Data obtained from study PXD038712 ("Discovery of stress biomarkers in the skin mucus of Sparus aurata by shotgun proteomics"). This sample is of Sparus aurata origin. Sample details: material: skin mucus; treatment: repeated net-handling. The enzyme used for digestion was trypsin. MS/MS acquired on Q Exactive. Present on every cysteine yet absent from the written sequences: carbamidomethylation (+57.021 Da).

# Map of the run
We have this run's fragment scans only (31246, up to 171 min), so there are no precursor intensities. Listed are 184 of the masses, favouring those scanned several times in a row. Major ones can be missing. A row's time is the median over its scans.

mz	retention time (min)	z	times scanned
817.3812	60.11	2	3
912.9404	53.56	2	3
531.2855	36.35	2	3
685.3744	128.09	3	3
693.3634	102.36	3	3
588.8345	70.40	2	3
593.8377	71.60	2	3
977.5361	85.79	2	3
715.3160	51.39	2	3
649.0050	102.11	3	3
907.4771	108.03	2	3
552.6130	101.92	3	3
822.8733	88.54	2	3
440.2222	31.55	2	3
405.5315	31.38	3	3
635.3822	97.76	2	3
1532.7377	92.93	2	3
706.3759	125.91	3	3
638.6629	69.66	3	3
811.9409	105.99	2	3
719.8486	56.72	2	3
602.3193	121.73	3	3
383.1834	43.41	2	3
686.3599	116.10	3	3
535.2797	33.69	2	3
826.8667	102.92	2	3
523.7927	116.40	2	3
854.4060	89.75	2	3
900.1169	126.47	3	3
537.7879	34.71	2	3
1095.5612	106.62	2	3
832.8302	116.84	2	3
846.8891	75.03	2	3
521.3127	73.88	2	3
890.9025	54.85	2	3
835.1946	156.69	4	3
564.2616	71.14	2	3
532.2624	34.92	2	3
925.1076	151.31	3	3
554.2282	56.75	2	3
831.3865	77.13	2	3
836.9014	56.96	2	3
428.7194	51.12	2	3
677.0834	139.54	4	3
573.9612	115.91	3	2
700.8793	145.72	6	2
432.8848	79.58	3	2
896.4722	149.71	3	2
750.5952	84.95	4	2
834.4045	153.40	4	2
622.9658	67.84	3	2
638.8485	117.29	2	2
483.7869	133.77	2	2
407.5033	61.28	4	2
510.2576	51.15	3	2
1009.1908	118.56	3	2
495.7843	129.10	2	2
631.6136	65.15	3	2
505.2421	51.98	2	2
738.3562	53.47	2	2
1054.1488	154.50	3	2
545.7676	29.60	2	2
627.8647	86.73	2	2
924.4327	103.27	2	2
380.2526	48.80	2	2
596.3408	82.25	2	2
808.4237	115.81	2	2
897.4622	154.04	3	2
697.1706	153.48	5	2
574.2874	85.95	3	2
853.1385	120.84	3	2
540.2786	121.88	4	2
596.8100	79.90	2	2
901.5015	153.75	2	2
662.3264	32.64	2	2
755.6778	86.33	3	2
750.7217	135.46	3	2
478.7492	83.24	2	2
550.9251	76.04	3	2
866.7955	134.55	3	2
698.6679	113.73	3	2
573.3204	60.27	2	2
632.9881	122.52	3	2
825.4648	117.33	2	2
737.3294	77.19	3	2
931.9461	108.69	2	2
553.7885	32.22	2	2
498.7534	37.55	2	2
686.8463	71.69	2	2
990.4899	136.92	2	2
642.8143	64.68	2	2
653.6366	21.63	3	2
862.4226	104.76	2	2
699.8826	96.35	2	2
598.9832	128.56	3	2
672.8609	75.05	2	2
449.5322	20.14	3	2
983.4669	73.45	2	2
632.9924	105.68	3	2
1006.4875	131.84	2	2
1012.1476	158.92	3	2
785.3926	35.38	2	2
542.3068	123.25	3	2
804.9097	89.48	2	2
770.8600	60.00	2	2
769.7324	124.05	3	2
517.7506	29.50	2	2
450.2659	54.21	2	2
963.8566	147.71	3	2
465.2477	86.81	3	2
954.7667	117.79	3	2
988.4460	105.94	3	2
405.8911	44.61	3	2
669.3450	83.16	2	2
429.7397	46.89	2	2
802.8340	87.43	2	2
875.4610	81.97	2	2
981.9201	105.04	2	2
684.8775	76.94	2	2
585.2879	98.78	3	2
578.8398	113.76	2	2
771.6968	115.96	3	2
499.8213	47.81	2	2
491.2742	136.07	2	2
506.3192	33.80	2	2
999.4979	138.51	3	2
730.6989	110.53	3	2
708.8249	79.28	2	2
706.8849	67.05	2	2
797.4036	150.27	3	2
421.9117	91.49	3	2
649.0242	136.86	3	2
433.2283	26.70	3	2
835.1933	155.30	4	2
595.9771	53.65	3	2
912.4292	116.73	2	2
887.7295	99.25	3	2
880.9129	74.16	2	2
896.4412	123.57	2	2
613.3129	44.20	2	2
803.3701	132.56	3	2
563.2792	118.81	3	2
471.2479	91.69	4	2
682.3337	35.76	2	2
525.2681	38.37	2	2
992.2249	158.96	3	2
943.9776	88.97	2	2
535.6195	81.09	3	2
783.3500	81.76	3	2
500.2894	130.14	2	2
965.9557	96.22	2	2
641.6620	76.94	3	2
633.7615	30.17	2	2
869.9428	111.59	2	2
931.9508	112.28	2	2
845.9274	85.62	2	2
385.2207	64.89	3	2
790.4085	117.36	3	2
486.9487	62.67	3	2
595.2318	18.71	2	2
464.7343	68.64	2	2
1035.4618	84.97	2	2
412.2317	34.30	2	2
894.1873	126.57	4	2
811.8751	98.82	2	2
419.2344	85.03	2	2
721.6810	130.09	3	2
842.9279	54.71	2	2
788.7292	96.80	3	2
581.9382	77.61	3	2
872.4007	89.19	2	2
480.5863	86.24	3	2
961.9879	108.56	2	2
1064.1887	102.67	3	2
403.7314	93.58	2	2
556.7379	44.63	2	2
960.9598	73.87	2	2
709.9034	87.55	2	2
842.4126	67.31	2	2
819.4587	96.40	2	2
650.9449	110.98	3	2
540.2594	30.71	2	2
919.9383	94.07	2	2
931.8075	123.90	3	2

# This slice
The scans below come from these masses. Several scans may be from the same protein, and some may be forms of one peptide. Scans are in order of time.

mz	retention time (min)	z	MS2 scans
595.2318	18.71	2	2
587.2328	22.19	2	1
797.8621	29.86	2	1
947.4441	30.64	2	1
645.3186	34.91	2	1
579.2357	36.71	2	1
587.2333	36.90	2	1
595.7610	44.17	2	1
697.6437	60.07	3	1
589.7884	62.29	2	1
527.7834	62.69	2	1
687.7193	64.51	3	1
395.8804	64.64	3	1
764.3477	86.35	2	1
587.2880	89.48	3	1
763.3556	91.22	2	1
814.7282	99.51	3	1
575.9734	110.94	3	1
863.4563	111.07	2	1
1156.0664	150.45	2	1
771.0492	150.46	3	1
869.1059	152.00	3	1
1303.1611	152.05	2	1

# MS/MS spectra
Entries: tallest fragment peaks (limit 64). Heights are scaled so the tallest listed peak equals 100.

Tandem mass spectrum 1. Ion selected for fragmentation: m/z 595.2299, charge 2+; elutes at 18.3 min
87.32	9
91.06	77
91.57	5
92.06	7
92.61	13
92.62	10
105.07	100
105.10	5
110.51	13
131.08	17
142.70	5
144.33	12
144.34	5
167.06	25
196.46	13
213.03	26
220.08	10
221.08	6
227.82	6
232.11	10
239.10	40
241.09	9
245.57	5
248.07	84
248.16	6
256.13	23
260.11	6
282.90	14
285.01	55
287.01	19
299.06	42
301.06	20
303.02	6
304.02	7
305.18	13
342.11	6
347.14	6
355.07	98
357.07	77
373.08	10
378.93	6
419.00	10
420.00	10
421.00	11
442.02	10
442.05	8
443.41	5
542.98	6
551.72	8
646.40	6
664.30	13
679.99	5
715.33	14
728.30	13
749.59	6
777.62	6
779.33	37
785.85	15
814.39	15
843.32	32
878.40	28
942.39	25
Peptide: SCVDM[+15.9949]M[+15.9949]EGTK (0.99)
Source protein: Uncharacterized protein (A0A671Y9Q5)
What each peak is: a2 220.08, b2 248.07, y2 248.16, y3 305.18, b3 347.14, y9^2+ 551.72, y6-64 664.30, y6 728.30, y7-64 779.33, y7 843.32, y8-64 878.40, y8 942.39

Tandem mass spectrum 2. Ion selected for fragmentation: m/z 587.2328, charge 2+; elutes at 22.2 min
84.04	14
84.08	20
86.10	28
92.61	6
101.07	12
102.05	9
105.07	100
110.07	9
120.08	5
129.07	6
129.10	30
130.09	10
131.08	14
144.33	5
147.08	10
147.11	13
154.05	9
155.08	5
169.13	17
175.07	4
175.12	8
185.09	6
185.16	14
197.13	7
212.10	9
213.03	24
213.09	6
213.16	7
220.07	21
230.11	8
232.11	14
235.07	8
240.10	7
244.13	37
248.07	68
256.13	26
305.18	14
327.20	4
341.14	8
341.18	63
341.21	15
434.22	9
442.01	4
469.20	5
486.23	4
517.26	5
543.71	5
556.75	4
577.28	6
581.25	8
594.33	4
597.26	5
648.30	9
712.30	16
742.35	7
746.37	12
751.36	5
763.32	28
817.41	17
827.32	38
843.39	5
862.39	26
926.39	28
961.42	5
Relative to scan 1, the neutral mass is about 15.99 Da lighter. Shared peaks include scan 1's b2 and y3. Shifted by that mass, divided by the ion's charge: scan 1's y6 to 712.30, y7 to 827.32, y8 to 926.39, y9^2+ to 543.71.
Peptide: SCVDMM[+15.9949]EGTK (0.95); else SCVDM[+15.9949]MEGTK (0.05)
These differ only in where the modification sits.
Source protein: Uncharacterized protein (A0A671Y9Q5)
What each peak is (first sequence): Imm-E-18 84.04, Imm-K-17 84.08, Imm-E 102.05, y1-18 129.10, y1-17 130.09, y1 147.11, a2 220.07, b2 248.07, y3 305.18, y4 434.22, y5-64 517.26, y9^2+ 543.71, y5 581.25, y6-64 648.30, y6 712.30, y7-64 763.32, y7 827.32, y8-64 862.39, y8 926.39

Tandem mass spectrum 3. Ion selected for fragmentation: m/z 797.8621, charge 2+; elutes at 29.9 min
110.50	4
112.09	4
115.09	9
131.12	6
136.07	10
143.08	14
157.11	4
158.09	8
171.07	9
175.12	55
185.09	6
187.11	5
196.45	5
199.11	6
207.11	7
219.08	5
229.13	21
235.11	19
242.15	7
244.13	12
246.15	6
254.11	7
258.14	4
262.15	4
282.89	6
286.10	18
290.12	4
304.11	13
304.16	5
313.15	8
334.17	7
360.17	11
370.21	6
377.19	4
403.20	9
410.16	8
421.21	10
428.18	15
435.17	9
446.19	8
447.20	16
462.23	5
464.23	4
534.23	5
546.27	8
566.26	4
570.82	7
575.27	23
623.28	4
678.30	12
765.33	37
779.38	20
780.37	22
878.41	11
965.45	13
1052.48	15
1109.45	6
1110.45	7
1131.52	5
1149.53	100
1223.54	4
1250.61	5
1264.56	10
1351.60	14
Peptide: AATSDPSSLSSEEASR (0.99)
Source protein: Castor zinc finger 1 (CASZ1, A0A671V1V6)
What each peak is: Imm-R-17 112.09, a2 115.09, b2 143.08, y1-18 157.11, y1-17 158.09, y1 175.12, int(PS) 185.09, b3 244.13, y2 262.15, int(TSD-18) 286.10, int(TSD) 304.11, b4-18 313.15, b5-18 428.18, b5 446.19, y4 462.23, y11-18^2+ 566.26, y11^2+ 575.27, y6 678.30, y7 765.33, y8 878.41, y9 965.45, y10 1052.48, y11-18 1131.52, y11 1149.53, y12 1264.56, y13 1351.60

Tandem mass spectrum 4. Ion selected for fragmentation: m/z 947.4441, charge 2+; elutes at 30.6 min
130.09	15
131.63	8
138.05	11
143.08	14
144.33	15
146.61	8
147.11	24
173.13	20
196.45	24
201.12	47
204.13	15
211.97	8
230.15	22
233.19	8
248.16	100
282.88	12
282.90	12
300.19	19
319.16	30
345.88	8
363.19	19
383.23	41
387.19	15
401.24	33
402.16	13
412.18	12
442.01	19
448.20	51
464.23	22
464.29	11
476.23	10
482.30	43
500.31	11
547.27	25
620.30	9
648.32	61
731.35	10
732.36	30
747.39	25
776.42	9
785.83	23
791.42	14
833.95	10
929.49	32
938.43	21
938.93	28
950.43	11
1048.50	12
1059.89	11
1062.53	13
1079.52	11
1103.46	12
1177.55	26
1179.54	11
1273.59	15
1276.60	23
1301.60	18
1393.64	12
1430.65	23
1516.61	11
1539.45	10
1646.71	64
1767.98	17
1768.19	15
Peptide: AASGDVESDRDVVETDTK (0.90)
Source protein: Scaffold attachment factor B (safb, A0A671VNI5)
What each peak is: y1-17 130.09, b2 143.08, y1 147.11, y2-18 230.15, y2 248.16, y3 363.19, b5 402.16, y4 464.23, y7 791.42, prec-18^2+ 938.43, prec-17^2+ 938.93, y9 1062.53, b11 1103.46, a13 1273.59, b13 1301.60, y12 1393.64, b14 1430.65, b16 1646.71

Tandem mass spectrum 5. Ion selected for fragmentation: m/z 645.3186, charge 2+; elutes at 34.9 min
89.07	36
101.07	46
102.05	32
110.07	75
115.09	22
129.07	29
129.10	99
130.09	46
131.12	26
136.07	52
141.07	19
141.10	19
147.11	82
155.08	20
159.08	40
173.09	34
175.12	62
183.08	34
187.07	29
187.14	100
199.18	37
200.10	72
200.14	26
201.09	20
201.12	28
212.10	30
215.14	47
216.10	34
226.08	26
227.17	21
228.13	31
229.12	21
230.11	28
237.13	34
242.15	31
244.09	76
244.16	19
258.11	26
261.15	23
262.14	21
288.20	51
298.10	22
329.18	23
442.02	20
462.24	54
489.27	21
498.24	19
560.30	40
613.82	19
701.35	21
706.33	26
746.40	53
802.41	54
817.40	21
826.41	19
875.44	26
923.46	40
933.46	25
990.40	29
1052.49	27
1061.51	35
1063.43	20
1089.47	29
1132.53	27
Peptide: GADLNIQEGTSGK (0.90)
Source protein: Nuclear factor of kappa light polypeptide gene enhancer in B-cells inhibitor, epsilon (NFKBIE, A0A671UGJ8)
What each peak is: a2 101.07, Imm-E 102.05, b2 129.07, y1-18 129.10, y1-17 130.09, y1 147.11, a3 216.10, b3-18 226.08, b3 244.09, y7 706.33, y9 933.46
Apparently also in the isolation window: ASAGEESVANLDK, 2+, precursor 645.81. Ions: b2 159.08, b3 230.11, y2 262.14, y4 489.27, y5 560.30, y7 746.40, y8 875.44

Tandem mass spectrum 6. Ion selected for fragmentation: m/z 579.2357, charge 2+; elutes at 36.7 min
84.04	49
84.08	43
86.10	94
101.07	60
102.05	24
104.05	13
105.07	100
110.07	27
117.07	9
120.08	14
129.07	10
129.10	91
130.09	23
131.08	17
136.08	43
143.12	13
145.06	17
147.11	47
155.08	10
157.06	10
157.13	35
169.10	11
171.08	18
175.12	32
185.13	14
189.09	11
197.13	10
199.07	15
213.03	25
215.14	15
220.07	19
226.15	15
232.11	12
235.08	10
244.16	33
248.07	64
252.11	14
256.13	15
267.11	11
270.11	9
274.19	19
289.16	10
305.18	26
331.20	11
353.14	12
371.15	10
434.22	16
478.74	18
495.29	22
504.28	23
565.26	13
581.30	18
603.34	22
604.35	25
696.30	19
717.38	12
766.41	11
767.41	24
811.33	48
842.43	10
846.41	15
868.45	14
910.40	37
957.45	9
Compared with scan 2, this peptide measures about 15.99 Da lighter. Recurring here: scan 2's b2, y1, y3 and y4. Moved by the same mass: scan 2's y5 to 565.26, y6 to 696.30, y7 to 811.33, y8 to 910.40.
Peptide: SCVDMMEGTK (0.99)
Source protein: Uncharacterized protein (A0A671Y9Q5)
What each peak is: Imm-E-18 84.04, Imm-K-17 84.08, Imm-E 102.05, Imm-M 104.05, y1-18 129.10, y1-17 130.09, y1 147.11, a2 220.07, b2 248.07, y3 305.18, y4 434.22, y5 565.26, y6 696.30, y7 811.33, y8 910.40

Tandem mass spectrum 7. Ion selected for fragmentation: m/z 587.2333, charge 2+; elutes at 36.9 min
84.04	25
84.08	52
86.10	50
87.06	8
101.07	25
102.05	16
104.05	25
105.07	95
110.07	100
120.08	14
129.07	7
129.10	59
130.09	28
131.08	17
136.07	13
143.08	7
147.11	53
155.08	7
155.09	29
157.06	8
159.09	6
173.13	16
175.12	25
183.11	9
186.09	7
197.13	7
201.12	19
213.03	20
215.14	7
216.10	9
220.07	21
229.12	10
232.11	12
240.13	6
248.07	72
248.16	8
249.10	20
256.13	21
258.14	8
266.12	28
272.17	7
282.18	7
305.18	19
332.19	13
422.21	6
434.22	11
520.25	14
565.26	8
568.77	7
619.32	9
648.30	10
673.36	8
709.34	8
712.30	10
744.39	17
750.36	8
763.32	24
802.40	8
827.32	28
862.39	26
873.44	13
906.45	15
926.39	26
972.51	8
Same precursor as scan 2, but 15 min later. A modification may sit on another residue here, which would move the fragments between the two sites. The peaks in common include that scan's b2, y1, y3, y4, y6, y7 and y8.
Peptide: SCVDM[+15.9949]MEGTK (0.95)
Source protein: Uncharacterized protein (A0A671Y9Q5)
What each peak is: Imm-E-18 84.04, Imm-K-17 84.08, Imm-E 102.05, Imm-M 104.05, y1-18 129.10, y1-17 130.09, y1 147.11, a2 220.07, b2 248.07, y2 248.16, y3 305.18, y4 434.22, y5 565.26, y6-64 648.30, y6 712.30, y7-64 763.32, y7 827.32, y8-64 862.39, y8 926.39

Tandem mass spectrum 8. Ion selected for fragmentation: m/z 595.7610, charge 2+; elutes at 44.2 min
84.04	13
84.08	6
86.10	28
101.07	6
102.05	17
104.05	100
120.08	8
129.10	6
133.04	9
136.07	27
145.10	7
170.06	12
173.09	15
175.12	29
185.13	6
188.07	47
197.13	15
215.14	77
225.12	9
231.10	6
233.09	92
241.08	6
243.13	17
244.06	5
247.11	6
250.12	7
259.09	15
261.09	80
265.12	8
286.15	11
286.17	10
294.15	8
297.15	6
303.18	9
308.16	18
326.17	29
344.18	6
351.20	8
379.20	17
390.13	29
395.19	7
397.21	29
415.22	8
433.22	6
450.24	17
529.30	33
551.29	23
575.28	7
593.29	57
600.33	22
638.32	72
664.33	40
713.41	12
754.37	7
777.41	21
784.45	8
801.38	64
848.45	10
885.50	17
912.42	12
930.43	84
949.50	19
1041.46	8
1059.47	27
Peptide: MEEYSTFQR (0.99)
Source protein: Cytosolic phospholipase A2 gamma-like (LOC115595921, A0A671V3Z8)
What each peak is: Imm-E-18 84.04, Imm-Q 101.07, Imm-E 102.05, Imm-M 104.05, Imm-F 120.08, Imm-Y 136.07, y1 175.12, int(EE-28) 231.10, a2 233.09, int(EE-18) 241.08, int(EE) 259.09, b2 261.09, y2-17 286.15, y2 303.18, b3 390.13, y3-17 433.22, y3 450.24, y4 551.29, y5 638.32, y6 801.38, y7-18 912.42, y7 930.43, y8-18 1041.46, y8 1059.47
Apparently also in the isolation window: EITALAPTTM[+15.9949]K, 2+, precursor 596.32. Ions: b2 243.13, y2 294.15, b3 344.18, y3 395.19, b4 415.22, y5 593.29, y6 664.33, y7 777.41, y8 848.45, y9 949.50

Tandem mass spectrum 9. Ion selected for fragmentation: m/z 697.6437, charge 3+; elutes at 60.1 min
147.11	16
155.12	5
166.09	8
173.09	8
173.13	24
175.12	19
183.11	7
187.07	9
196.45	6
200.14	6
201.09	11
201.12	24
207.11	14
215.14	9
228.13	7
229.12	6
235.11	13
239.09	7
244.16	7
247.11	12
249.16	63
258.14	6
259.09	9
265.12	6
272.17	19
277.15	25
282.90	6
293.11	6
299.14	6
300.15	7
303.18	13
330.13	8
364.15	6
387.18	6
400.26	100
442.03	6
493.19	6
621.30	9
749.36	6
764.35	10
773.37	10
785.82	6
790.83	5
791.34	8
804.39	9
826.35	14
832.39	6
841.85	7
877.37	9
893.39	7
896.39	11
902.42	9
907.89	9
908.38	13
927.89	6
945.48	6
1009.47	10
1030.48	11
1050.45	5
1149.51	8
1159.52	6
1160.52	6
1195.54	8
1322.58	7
Peptide: LYYAEEYEQEEEDPRK (0.99)
Source protein: 1-phosphatidylinositol 4,5-bisphosphate phosphodiesterase gamma (plcg2, A0A671USD7)
What each peak is: y1 147.11, a2 249.16, b2 277.15, int(AEE) 330.13, int(YAE) 364.15, y3 400.26, int(YAEE) 493.19, y6 773.37, y12^2+ 790.83, y12^2+ isotope 791.34, y13^2+ 826.35, y7 902.42, y14^2+ 907.89, y8 1030.48, y9 1159.52, y9 isotope 1160.52, y10 1322.58

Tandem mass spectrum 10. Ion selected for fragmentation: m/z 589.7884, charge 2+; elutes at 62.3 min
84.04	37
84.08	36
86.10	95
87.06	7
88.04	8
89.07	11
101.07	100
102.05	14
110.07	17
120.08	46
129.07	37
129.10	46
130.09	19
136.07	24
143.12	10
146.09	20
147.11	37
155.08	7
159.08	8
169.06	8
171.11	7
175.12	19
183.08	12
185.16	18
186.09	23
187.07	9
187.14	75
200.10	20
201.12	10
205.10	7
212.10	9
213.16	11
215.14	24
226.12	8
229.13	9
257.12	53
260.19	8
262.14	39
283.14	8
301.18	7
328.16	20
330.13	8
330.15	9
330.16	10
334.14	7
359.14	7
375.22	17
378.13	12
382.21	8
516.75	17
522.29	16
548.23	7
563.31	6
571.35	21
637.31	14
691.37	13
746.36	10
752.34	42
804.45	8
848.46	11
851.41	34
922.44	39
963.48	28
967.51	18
Peptide: FGEVEDVEVR (0.60)
Source protein: Nucleolar protein 8 (NOL8, A0A671XX37), if the peptide is right
What each peak is: Imm-E-18 84.04, Imm-D 88.04, Imm-E 102.05, Imm-F 120.08, y1 175.12, b2 205.10, b3 334.14, y6 746.36

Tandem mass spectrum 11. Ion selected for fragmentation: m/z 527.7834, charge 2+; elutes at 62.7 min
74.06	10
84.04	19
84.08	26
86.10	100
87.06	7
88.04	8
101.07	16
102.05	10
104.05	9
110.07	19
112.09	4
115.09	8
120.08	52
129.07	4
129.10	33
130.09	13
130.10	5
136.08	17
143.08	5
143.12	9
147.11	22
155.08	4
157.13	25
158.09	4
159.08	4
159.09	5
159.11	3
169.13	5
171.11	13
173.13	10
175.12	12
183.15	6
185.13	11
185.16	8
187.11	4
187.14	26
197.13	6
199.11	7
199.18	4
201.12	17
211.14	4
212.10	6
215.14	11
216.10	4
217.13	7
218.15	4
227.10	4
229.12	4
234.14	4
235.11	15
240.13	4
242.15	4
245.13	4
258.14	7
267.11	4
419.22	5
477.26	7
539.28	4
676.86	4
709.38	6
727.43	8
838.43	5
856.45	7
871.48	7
Peptide: TPFSYQIAK (0.99)
Source protein: Long-chain-fatty-acid--CoA ligase ACSBG2 (ACSBG2, A0A671WSG9)
What each peak is: a1 74.06, Imm-Q-17 84.04, Imm-K-17 84.08, Imm-L/I 86.10, Imm-Q 101.07, Imm-F 120.08, y1-18 129.10, y1-17 130.09, Imm-Y 136.08, y1 147.11, a2 171.11, b2 199.11, y2-17 201.12, y2 218.15, y8^2+ 477.26, y6 709.38, y7 856.45

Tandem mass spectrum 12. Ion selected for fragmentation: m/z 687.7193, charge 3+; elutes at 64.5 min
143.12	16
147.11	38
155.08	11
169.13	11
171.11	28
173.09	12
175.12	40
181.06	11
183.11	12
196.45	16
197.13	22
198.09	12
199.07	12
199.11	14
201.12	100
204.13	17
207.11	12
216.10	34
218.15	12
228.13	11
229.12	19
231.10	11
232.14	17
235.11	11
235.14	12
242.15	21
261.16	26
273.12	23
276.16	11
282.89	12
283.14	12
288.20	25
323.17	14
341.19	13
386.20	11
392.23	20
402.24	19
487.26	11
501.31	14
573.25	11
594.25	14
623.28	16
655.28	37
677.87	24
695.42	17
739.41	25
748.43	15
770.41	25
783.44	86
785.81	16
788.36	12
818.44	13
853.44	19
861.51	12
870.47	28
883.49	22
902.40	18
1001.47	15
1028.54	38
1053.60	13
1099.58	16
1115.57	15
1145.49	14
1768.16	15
Peptide: TPVKPPQITAGTSPGQVAVGR (0.99)
Source protein: WD repeat-containing protein 91 (WDR91, A0A671VCJ1)
What each peak is: a2 171.11, y1 175.12, b2 199.11, int(AVG) 228.13, y2 232.14, int(PGQ) 283.14, int(PPQ) 323.17, y8^2+ 392.23, y4 402.24, y5 501.31, b7 748.43, y8 783.44, y17^2+ 818.44, y9-17 853.44, b8 861.51, y9 870.47, y11 1028.54, y12 1099.58

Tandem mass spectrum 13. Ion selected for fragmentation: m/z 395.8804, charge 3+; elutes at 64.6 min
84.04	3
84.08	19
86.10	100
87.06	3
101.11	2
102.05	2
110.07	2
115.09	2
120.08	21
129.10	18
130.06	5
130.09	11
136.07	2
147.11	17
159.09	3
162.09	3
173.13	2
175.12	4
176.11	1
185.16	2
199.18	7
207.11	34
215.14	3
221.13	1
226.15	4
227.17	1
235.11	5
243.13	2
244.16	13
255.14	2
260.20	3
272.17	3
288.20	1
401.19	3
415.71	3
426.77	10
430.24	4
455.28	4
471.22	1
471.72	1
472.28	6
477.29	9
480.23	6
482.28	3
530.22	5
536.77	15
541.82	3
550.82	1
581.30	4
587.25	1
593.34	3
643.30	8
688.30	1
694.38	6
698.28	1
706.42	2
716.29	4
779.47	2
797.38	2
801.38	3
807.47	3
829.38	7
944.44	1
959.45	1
Peptide: ILEERDWPK (0.99)
Source protein: Cytosolic phospholipase A2 gamma-like (LOC115595921, A0A671V3Z8)
What each peak is: Imm-E-18 84.04, Imm-K-17 84.08, Imm-L/I 86.10, Imm-K 101.11, Imm-E 102.05, y1-18 129.10, y1-17 130.09, y1 147.11, Imm-W 159.09, a2 199.18, y3-17^2+ 207.11, int(LE-28) 215.14, y2-18 226.15, b2 227.17, int(LE) 243.13, y2 244.16, y6^2+ 415.71, y3 430.24, y7-18^2+ 471.22, y7-18^2+ isotope 471.72, y7^2+ 480.23, int(EERD) 530.22, y8^2+ 536.77, int(ERDW) 587.25, y7 959.45

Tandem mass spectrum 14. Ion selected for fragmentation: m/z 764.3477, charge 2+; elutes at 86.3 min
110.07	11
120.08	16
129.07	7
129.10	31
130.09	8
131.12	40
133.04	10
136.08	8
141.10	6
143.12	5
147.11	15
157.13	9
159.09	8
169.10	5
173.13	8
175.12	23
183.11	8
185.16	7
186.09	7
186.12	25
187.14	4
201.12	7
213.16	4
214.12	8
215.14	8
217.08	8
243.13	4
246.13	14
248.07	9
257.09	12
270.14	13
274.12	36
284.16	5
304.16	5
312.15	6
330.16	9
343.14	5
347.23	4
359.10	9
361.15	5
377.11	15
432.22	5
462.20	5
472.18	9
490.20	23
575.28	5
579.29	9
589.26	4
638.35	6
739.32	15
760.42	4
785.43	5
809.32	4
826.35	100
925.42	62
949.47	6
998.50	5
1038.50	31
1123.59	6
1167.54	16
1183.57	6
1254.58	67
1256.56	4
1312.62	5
Peptide: LCSELVSCFQER (0.99)
Source protein: Protein kinase C and casein kinase substrate in neurons 3 (PACSIN3, A0A671VSE8)
What each peak is: Imm-F 120.08, Imm-C(cam) 133.04, y1 175.12, int(LV-28) 185.16, int(LV) 213.16, int(EL-28) 215.14, int(SE) 217.08, int(EL) 243.13, a2 246.13, int(CS) 248.07, b2 274.12, y2 304.16, int(SEL-18) 312.15, int(SEL) 330.16, b3-18 343.14, int(CSE-18) 359.10, b3 361.15, int(CSE) 377.11, y3 432.22, a4 462.20, b4-18 472.18, b4 490.20, y4 579.29, y5 739.32, y6-17 809.32, y6 826.35, y7 925.42, y8 1038.50, y9 1167.54, y10 1254.58

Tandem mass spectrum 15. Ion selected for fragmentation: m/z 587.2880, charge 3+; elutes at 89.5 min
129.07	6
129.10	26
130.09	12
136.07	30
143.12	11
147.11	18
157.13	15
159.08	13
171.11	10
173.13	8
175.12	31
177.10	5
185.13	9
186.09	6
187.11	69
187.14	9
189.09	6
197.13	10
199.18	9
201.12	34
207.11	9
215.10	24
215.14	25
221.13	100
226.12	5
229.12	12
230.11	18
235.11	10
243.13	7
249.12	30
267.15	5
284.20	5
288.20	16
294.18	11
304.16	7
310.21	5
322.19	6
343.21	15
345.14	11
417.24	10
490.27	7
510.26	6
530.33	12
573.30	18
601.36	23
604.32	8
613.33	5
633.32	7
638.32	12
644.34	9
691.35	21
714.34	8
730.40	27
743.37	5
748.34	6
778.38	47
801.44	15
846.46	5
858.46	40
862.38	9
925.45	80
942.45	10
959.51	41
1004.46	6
Peptide: DLGQTIQAANDTEDLR (0.90)
Source protein: Protein kinase C and casein kinase substrate in neurons 3 (PACSIN3, A0A671VSE8)
What each peak is: y1 175.12, a2 201.12, b2 229.12, y2 288.20, y5 633.32, y6 748.34, y7 862.38, y9 1004.46
Apparently also in the isolation window: DVTGAEALLER, 2+, precursor 587.31. Ions: b2 215.10, y2 304.16, y3 417.24, y4 530.33, y5 601.36, y6 730.40, y7 801.44, y8 858.46, y9 959.51

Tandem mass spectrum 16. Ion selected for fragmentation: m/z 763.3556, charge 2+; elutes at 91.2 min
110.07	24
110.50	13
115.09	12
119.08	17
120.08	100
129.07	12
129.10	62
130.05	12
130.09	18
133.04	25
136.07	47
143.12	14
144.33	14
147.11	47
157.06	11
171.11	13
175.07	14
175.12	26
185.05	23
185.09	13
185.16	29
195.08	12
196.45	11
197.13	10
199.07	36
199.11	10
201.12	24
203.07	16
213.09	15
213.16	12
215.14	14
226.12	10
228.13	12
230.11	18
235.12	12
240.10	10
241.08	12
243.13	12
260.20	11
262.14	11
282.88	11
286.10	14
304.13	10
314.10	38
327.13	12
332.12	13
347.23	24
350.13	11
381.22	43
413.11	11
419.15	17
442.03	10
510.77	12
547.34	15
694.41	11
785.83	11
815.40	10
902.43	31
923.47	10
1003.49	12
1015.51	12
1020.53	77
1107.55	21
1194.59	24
Peptide: DSESSPNDFSISLK (0.99)
Source protein: Cytoplasmic protein (NCK1, A0A671XUY0)
What each peak is: Imm-F 120.08, y1-18 129.10, y1-17 130.09, y1 147.11, a2 175.07, b2-18 185.05, b2 203.07, y2 260.20, b3-18 314.10, int(PND) 327.13, int(DFS-18) 332.12, y3 347.23, int(DFS) 350.13, y9^2+ 510.77, y5 547.34, y6 694.41, y8 923.47, y9 1020.53, y10 1107.55, y11 1194.59

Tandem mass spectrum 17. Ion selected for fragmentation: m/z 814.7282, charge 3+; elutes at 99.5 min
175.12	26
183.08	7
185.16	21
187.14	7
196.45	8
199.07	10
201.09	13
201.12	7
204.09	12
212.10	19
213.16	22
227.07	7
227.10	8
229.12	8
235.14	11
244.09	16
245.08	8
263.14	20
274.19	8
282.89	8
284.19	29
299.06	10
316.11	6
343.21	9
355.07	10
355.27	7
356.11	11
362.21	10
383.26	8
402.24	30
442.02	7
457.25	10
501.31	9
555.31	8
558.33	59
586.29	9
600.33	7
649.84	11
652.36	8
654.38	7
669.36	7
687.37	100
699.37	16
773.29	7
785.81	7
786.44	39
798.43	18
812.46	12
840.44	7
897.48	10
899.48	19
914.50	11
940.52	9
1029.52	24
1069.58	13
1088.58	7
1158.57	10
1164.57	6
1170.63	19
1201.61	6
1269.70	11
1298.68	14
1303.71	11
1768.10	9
Peptide: VLAVN[+0.9840]GVGEAEDEEDQVEGVQVR (0.95)
Source protein: Protein kinase C and casein kinase substrate in neurons 3 (PACSIN3, A0A671VSE8)
What each peak is: y1 175.12, int(EA-18) 183.08, a2 185.16, int(EA) 201.09, int(VE-28) 201.12, b2 213.16, int(ED-18) 227.07, int(VE) 229.12, int(DQ) 244.09, int(ED) 245.08, y2 274.19, b3 284.19, int(AED) 316.11, a4 355.27, b4 383.26, y3 402.24, y4 501.31, b6 555.31, y5 558.33, b7 654.38, y6-18 669.36, y6 687.37, y7 786.44, b9 840.44, y8-17 897.48, y8 914.50, y9 1029.52, y10 1158.57

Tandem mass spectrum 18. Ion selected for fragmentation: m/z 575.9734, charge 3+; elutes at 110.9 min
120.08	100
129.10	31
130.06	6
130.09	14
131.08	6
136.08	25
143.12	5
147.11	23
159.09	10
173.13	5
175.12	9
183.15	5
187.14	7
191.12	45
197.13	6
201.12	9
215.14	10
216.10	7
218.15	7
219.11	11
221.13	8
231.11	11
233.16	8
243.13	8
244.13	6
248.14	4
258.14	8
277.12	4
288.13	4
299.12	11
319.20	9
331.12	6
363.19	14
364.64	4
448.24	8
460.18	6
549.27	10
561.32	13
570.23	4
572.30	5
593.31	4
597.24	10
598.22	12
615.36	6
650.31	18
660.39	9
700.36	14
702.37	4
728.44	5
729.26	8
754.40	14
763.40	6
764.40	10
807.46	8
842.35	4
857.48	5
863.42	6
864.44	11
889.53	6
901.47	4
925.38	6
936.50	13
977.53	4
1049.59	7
Peptide: AFSQDKIEFVLETAK (0.99)
Source protein: Cytosolic phospholipase A2 gamma-like (LOC115595921, A0A671V3Z8)
What each peak is: Imm-F 120.08, y1-18 129.10, y1-17 130.09, y1 147.11, a2 191.12, y2-17 201.12, int(IE-28) 215.14, int(SQ) 216.10, y2 218.15, b2 219.11, int(IE) 243.13, int(DK) 244.13, int(EF) 277.12, b3-18 288.13, y3 319.20, int(SQD) 331.12, y4 448.24, y5 561.32, y6 660.39, y12-17^2+ 702.37, y13^2+ 754.40, y7 807.46, y8 936.50, y9 1049.59
Apparently also in the isolation window: QFSDHMLTITWSEK, 3+, precursor 574.94. Ions: y3 363.19, y4 549.27, y5 650.31, y6 763.40, y7 864.44, y8 977.53

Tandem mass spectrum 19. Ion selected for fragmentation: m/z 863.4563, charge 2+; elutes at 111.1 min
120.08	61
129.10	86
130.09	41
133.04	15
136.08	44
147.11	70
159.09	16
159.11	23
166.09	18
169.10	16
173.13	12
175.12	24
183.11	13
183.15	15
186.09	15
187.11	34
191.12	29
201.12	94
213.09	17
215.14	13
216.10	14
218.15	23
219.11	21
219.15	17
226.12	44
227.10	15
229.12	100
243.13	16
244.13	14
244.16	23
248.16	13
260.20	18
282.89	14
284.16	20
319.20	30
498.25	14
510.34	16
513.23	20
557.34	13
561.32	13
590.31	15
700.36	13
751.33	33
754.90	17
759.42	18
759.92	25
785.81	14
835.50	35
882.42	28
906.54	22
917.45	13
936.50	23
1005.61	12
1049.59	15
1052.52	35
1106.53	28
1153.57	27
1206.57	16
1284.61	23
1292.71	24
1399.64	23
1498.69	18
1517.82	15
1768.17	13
Same neutral mass as scan 18, in a different charge state and at about the same time. Shared peaks include scan 18's b2, y1, y2, y3, y5, y8 and y9.
Peptide: AFSQDKIEFVLETAK (0.99)
Source protein: Cytosolic phospholipase A2 gamma-like (LOC115595921, A0A671V3Z8)
What each peak is: Imm-F 120.08, y1-18 129.10, y1-17 130.09, y1 147.11, a2 191.12, y2-17 201.12, y2 218.15, b2 219.11, y3 319.20, y5 561.32, y8 936.50, y9 1049.59, y11 1292.71

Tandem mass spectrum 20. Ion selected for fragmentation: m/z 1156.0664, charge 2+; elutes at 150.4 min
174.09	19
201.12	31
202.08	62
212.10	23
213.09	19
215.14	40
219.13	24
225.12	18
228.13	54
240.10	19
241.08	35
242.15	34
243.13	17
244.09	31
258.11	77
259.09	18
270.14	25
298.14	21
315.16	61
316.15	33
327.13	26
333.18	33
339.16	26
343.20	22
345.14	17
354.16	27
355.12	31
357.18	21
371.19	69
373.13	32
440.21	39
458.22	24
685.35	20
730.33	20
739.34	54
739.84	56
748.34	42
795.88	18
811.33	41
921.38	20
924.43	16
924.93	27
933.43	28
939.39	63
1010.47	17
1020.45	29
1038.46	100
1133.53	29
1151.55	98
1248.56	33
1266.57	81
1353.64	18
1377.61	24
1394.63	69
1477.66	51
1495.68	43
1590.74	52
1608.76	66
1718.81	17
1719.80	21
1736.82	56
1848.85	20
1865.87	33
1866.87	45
Peptide: EENLGMHQVLDQTLQELNSL (0.99)
Source protein: Tropomyosin 4a (TPM4, A0A671VHR7)
What each peak is: int(NS-28) 174.09, y2-18 201.12, int(NS) 202.08, int(TL) 215.14, y2 219.13, int(EL-18) 225.12, int(NL) 228.13, int(QE-18) 240.10, b2-18 241.08, int(LQ) 242.15, int(EL) 243.13, int(EN) 244.09, int(QE) 258.11, b2 259.09, y3-18 315.16, y3-17 316.15, y3 333.18, int(ENL-18) 339.16, int(QTL) 343.20, a3 345.14, b3-18 355.12, int(ENL) 357.18, int(LQE) 371.19, b3 373.13, int(LDQT) 458.22, y6-18 685.35, b13-18^2+ 739.34, b13-18^2+ isotope 739.84, b13^2+ 748.34, b14-18^2+ 795.88, b7 811.33, b8-18 921.38, b16-18^2+ 924.43, b16-17^2+ 924.93, b16^2+ 933.43, b8 939.39, a9 1010.47, b9-18 1020.45, b9 1038.46, b10-18 1133.53, b10 1151.55, b11-18 1248.56, b11 1266.57, b12-17 1377.61, b12 1394.63, b13-18 1477.66, b13 1495.68, b14-18 1590.74, b14 1608.76, b15-18 1718.81, b15-17 1719.80, b15 1736.82, b16-17 1848.85, b16 1865.87, b16 isotope 1866.87

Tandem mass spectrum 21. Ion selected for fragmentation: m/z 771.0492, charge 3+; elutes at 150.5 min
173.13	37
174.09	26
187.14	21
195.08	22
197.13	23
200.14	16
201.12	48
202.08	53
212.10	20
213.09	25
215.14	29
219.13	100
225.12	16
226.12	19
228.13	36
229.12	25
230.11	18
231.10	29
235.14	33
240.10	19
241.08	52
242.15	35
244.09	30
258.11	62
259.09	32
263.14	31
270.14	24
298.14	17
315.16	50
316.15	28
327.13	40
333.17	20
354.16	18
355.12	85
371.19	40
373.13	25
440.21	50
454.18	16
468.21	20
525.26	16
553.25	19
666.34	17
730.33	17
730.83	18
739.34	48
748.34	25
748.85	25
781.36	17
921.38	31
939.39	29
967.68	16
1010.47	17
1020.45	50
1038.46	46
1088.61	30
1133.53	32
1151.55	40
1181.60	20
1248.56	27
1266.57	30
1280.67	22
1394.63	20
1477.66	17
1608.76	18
The same neutral mass as scan 20, in a different charge state and at about the same time. Recurring here: that scan's b9, b10, b11, b12, b13^2+, b14, y2 and y3.
Peptide: EENLGMHQVLDQTLQELNSL (0.99)
Source protein: Tropomyosin 4a (TPM4, A0A671VHR7)
What each peak is: int(NS-28) 174.09, int(TL-28) 187.14, int(TL-18) 197.13, int(NL-28) 200.14, y2-18 201.12, int(NS) 202.08, int(QT-18) 212.10, int(TL) 215.14, y2 219.13, int(NL) 228.13, int(LD) 229.12, int(QT) 230.11, a2 231.10, int(QE-18) 240.10, b2-18 241.08, int(LQ) 242.15, int(EN) 244.09, int(QE) 258.11, b2 259.09, y3-18 315.16, y3-17 316.15, y3 333.17, b3-18 355.12, int(LQE) 371.19, b3 373.13, int(GMHQ) 454.18, b4-18 468.21, b13-18^2+ 739.34, b13^2+ 748.34, b13^2+ isotope 748.85, b8-18 921.38, b8 939.39, a9 1010.47, b9-18 1020.45, b9 1038.46, b10-18 1133.53, b10 1151.55, b11-18 1248.56, b11 1266.57, b12 1394.63, b13-18 1477.66, b14 1608.76

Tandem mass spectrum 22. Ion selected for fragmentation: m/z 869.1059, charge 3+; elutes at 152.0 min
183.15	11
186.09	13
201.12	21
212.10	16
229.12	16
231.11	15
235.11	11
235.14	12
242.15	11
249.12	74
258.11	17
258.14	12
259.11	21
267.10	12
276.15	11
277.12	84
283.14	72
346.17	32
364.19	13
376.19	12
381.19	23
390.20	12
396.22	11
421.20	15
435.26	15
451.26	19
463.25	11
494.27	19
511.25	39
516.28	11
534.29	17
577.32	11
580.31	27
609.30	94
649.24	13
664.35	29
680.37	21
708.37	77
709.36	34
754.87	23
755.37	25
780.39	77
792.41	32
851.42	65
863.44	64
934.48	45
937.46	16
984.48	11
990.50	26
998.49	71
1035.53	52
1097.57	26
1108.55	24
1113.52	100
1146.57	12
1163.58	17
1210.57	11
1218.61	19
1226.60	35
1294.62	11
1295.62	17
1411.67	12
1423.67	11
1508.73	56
Peptide: EFIPPWLDVPGQIDFAAEEYLR (0.99)
Source protein: Cytosolic phospholipase A2 gamma-like (LOC115595921, A0A671V3Z8)
What each peak is: int(GQ) 186.09, int(LD-28) 201.12, int(LD) 229.12, int(QI) 242.15, a2 249.12, b2-18 259.11, b2 277.12, int(PGQ) 283.14, y5-18^2+ 346.17, int(IDF) 376.19, int(PPW) 381.19, b3 390.20, int(PGQI) 396.22, y3 451.26, int(IPPW) 494.27, int(PGQID) 511.25, y4 580.31, int(PPWLD) 609.30, int(PPWLDV) 708.37, y5 709.36, y13^2+ 754.87, y13^2+ isotope 755.37, y6 780.39, y7 851.42, b8 998.49, b9 1097.57, y19^2+ 1108.55, y9 1113.52, y10 1226.60, y12 1411.67, y13 1508.73

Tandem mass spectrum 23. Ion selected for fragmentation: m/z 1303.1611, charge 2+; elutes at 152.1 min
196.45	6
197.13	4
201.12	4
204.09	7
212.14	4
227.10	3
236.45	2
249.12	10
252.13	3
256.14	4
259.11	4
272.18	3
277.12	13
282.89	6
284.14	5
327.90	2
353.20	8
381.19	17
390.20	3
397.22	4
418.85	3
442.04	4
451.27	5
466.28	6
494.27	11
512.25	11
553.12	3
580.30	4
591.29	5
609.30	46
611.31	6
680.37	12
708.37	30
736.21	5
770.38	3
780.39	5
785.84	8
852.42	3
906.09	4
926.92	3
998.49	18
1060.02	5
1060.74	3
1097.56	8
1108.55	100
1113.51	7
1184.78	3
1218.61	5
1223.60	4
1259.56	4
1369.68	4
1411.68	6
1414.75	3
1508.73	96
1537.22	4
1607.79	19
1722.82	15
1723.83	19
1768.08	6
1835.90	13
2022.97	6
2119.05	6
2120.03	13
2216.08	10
The same neutral mass as scan 22, in a different charge state and at about the same time. Shared peaks include scan 22's b9, y3, y4, y6, y9, y12, y13 and y19^2+.
Peptide: EFIPPWLDVPGQIDFAAEEYLR (0.90)
Source protein: Cytosolic phospholipase A2 gamma-like (LOC115595921, A0A671V3Z8)
What each peak is: int(VP) 197.13, a2 249.12, int(PW-28) 256.14, b2-18 259.11, b2 277.12, int(PW) 284.14, int(PPW) 381.19, b3 390.20, int(PWL) 397.22, y3 451.27, int(IPPW) 494.27, int(PWLD) 512.25, y4 580.30, int(PPWLD) 609.30, int(PWLDV) 611.31, int(PPWLDV) 708.37, b6 770.38, y6 780.39, b8 998.49, y18^2+ 1060.02, b9 1097.56, y19^2+ 1108.55, y9 1113.51, y12 1411.68, y13 1508.73, b14 1607.79, y15 1722.82, y15 isotope 1723.83, y16 1835.90, y18 2119.05, y19 2216.08

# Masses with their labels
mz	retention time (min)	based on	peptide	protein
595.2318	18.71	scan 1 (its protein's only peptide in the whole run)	SCVDM[+15.9949]M[+15.9949]EGTK	Uncharacterized protein (A0A671Y9Q5) (rests on one peptide)
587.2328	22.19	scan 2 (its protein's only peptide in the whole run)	SCVDMM[+15.9949]EGTK (site uncertain)	Uncharacterized protein (A0A671Y9Q5) (rests on one peptide)
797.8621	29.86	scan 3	AATSDPSSLSSEEASR	CASZ1
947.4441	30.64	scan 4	AASGDVESDRDVVETDTK	safb
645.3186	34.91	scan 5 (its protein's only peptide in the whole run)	GADLNIQEGTSGK	NFKBIE (rests on one peptide)
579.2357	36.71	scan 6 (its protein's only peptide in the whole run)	SCVDMMEGTK	Uncharacterized protein (A0A671Y9Q5) (rests on one peptide)
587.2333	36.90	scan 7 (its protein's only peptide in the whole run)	SCVDM[+15.9949]MEGTK	Uncharacterized protein (A0A671Y9Q5) (rests on one peptide)
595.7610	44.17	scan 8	MEEYSTFQR	Cytosolic phospholipase A2 gamma-like (A0A671V3Z8)
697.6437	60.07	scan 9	LYYAEEYEQEEEDPRK	plcg2
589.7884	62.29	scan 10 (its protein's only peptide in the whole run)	FGEVEDVEVR (uncertain)	NOL8, if the peptide is right (rests on one peptide)
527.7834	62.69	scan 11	TPFSYQIAK	ACSBG2
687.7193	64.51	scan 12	TPVKPPQITAGTSPGQVAVGR	WDR91
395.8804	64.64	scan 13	ILEERDWPK	Cytosolic phospholipase A2 gamma-like (A0A671V3Z8)
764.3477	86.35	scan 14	LCSELVSCFQER	PACSIN3
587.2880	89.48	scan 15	DLGQTIQAANDTEDLR	PACSIN3
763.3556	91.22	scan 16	DSESSPNDFSISLK	NCK1
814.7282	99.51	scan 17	VLAVN[+0.9840]GVGEAEDEEDQVEGVQVR	PACSIN3
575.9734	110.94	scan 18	AFSQDKIEFVLETAK	Cytosolic phospholipase A2 gamma-like (A0A671V3Z8)
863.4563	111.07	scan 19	AFSQDKIEFVLETAK	Cytosolic phospholipase A2 gamma-like (A0A671V3Z8)
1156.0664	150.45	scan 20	EENLGMHQVLDQTLQELNSL	TPM4
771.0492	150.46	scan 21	EENLGMHQVLDQTLQELNSL	TPM4
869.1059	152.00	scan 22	EFIPPWLDVPGQIDFAAEEYLR	Cytosolic phospholipase A2 gamma-like (A0A671V3Z8)
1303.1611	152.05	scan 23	EFIPPWLDVPGQIDFAAEEYLR	Cytosolic phospholipase A2 gamma-like (A0A671V3Z8)

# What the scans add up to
- Scans 8, 13, 18, 19, 22 and 23: 4 peptides of Cytosolic phospholipase A2 gamma-like (LOC115595921, A0A671V3Z8). These scans cover residues 282-303, 488-496 and 531-554 of its 577 residues.
- Scans 14, 15 and 17: 3 peptides of Protein kinase C and casein kinase substrate in neurons 3 (PACSIN3, A0A671VSE8). These scans cover residues 52-63, 284-299 and 382-404 of its 459 residues.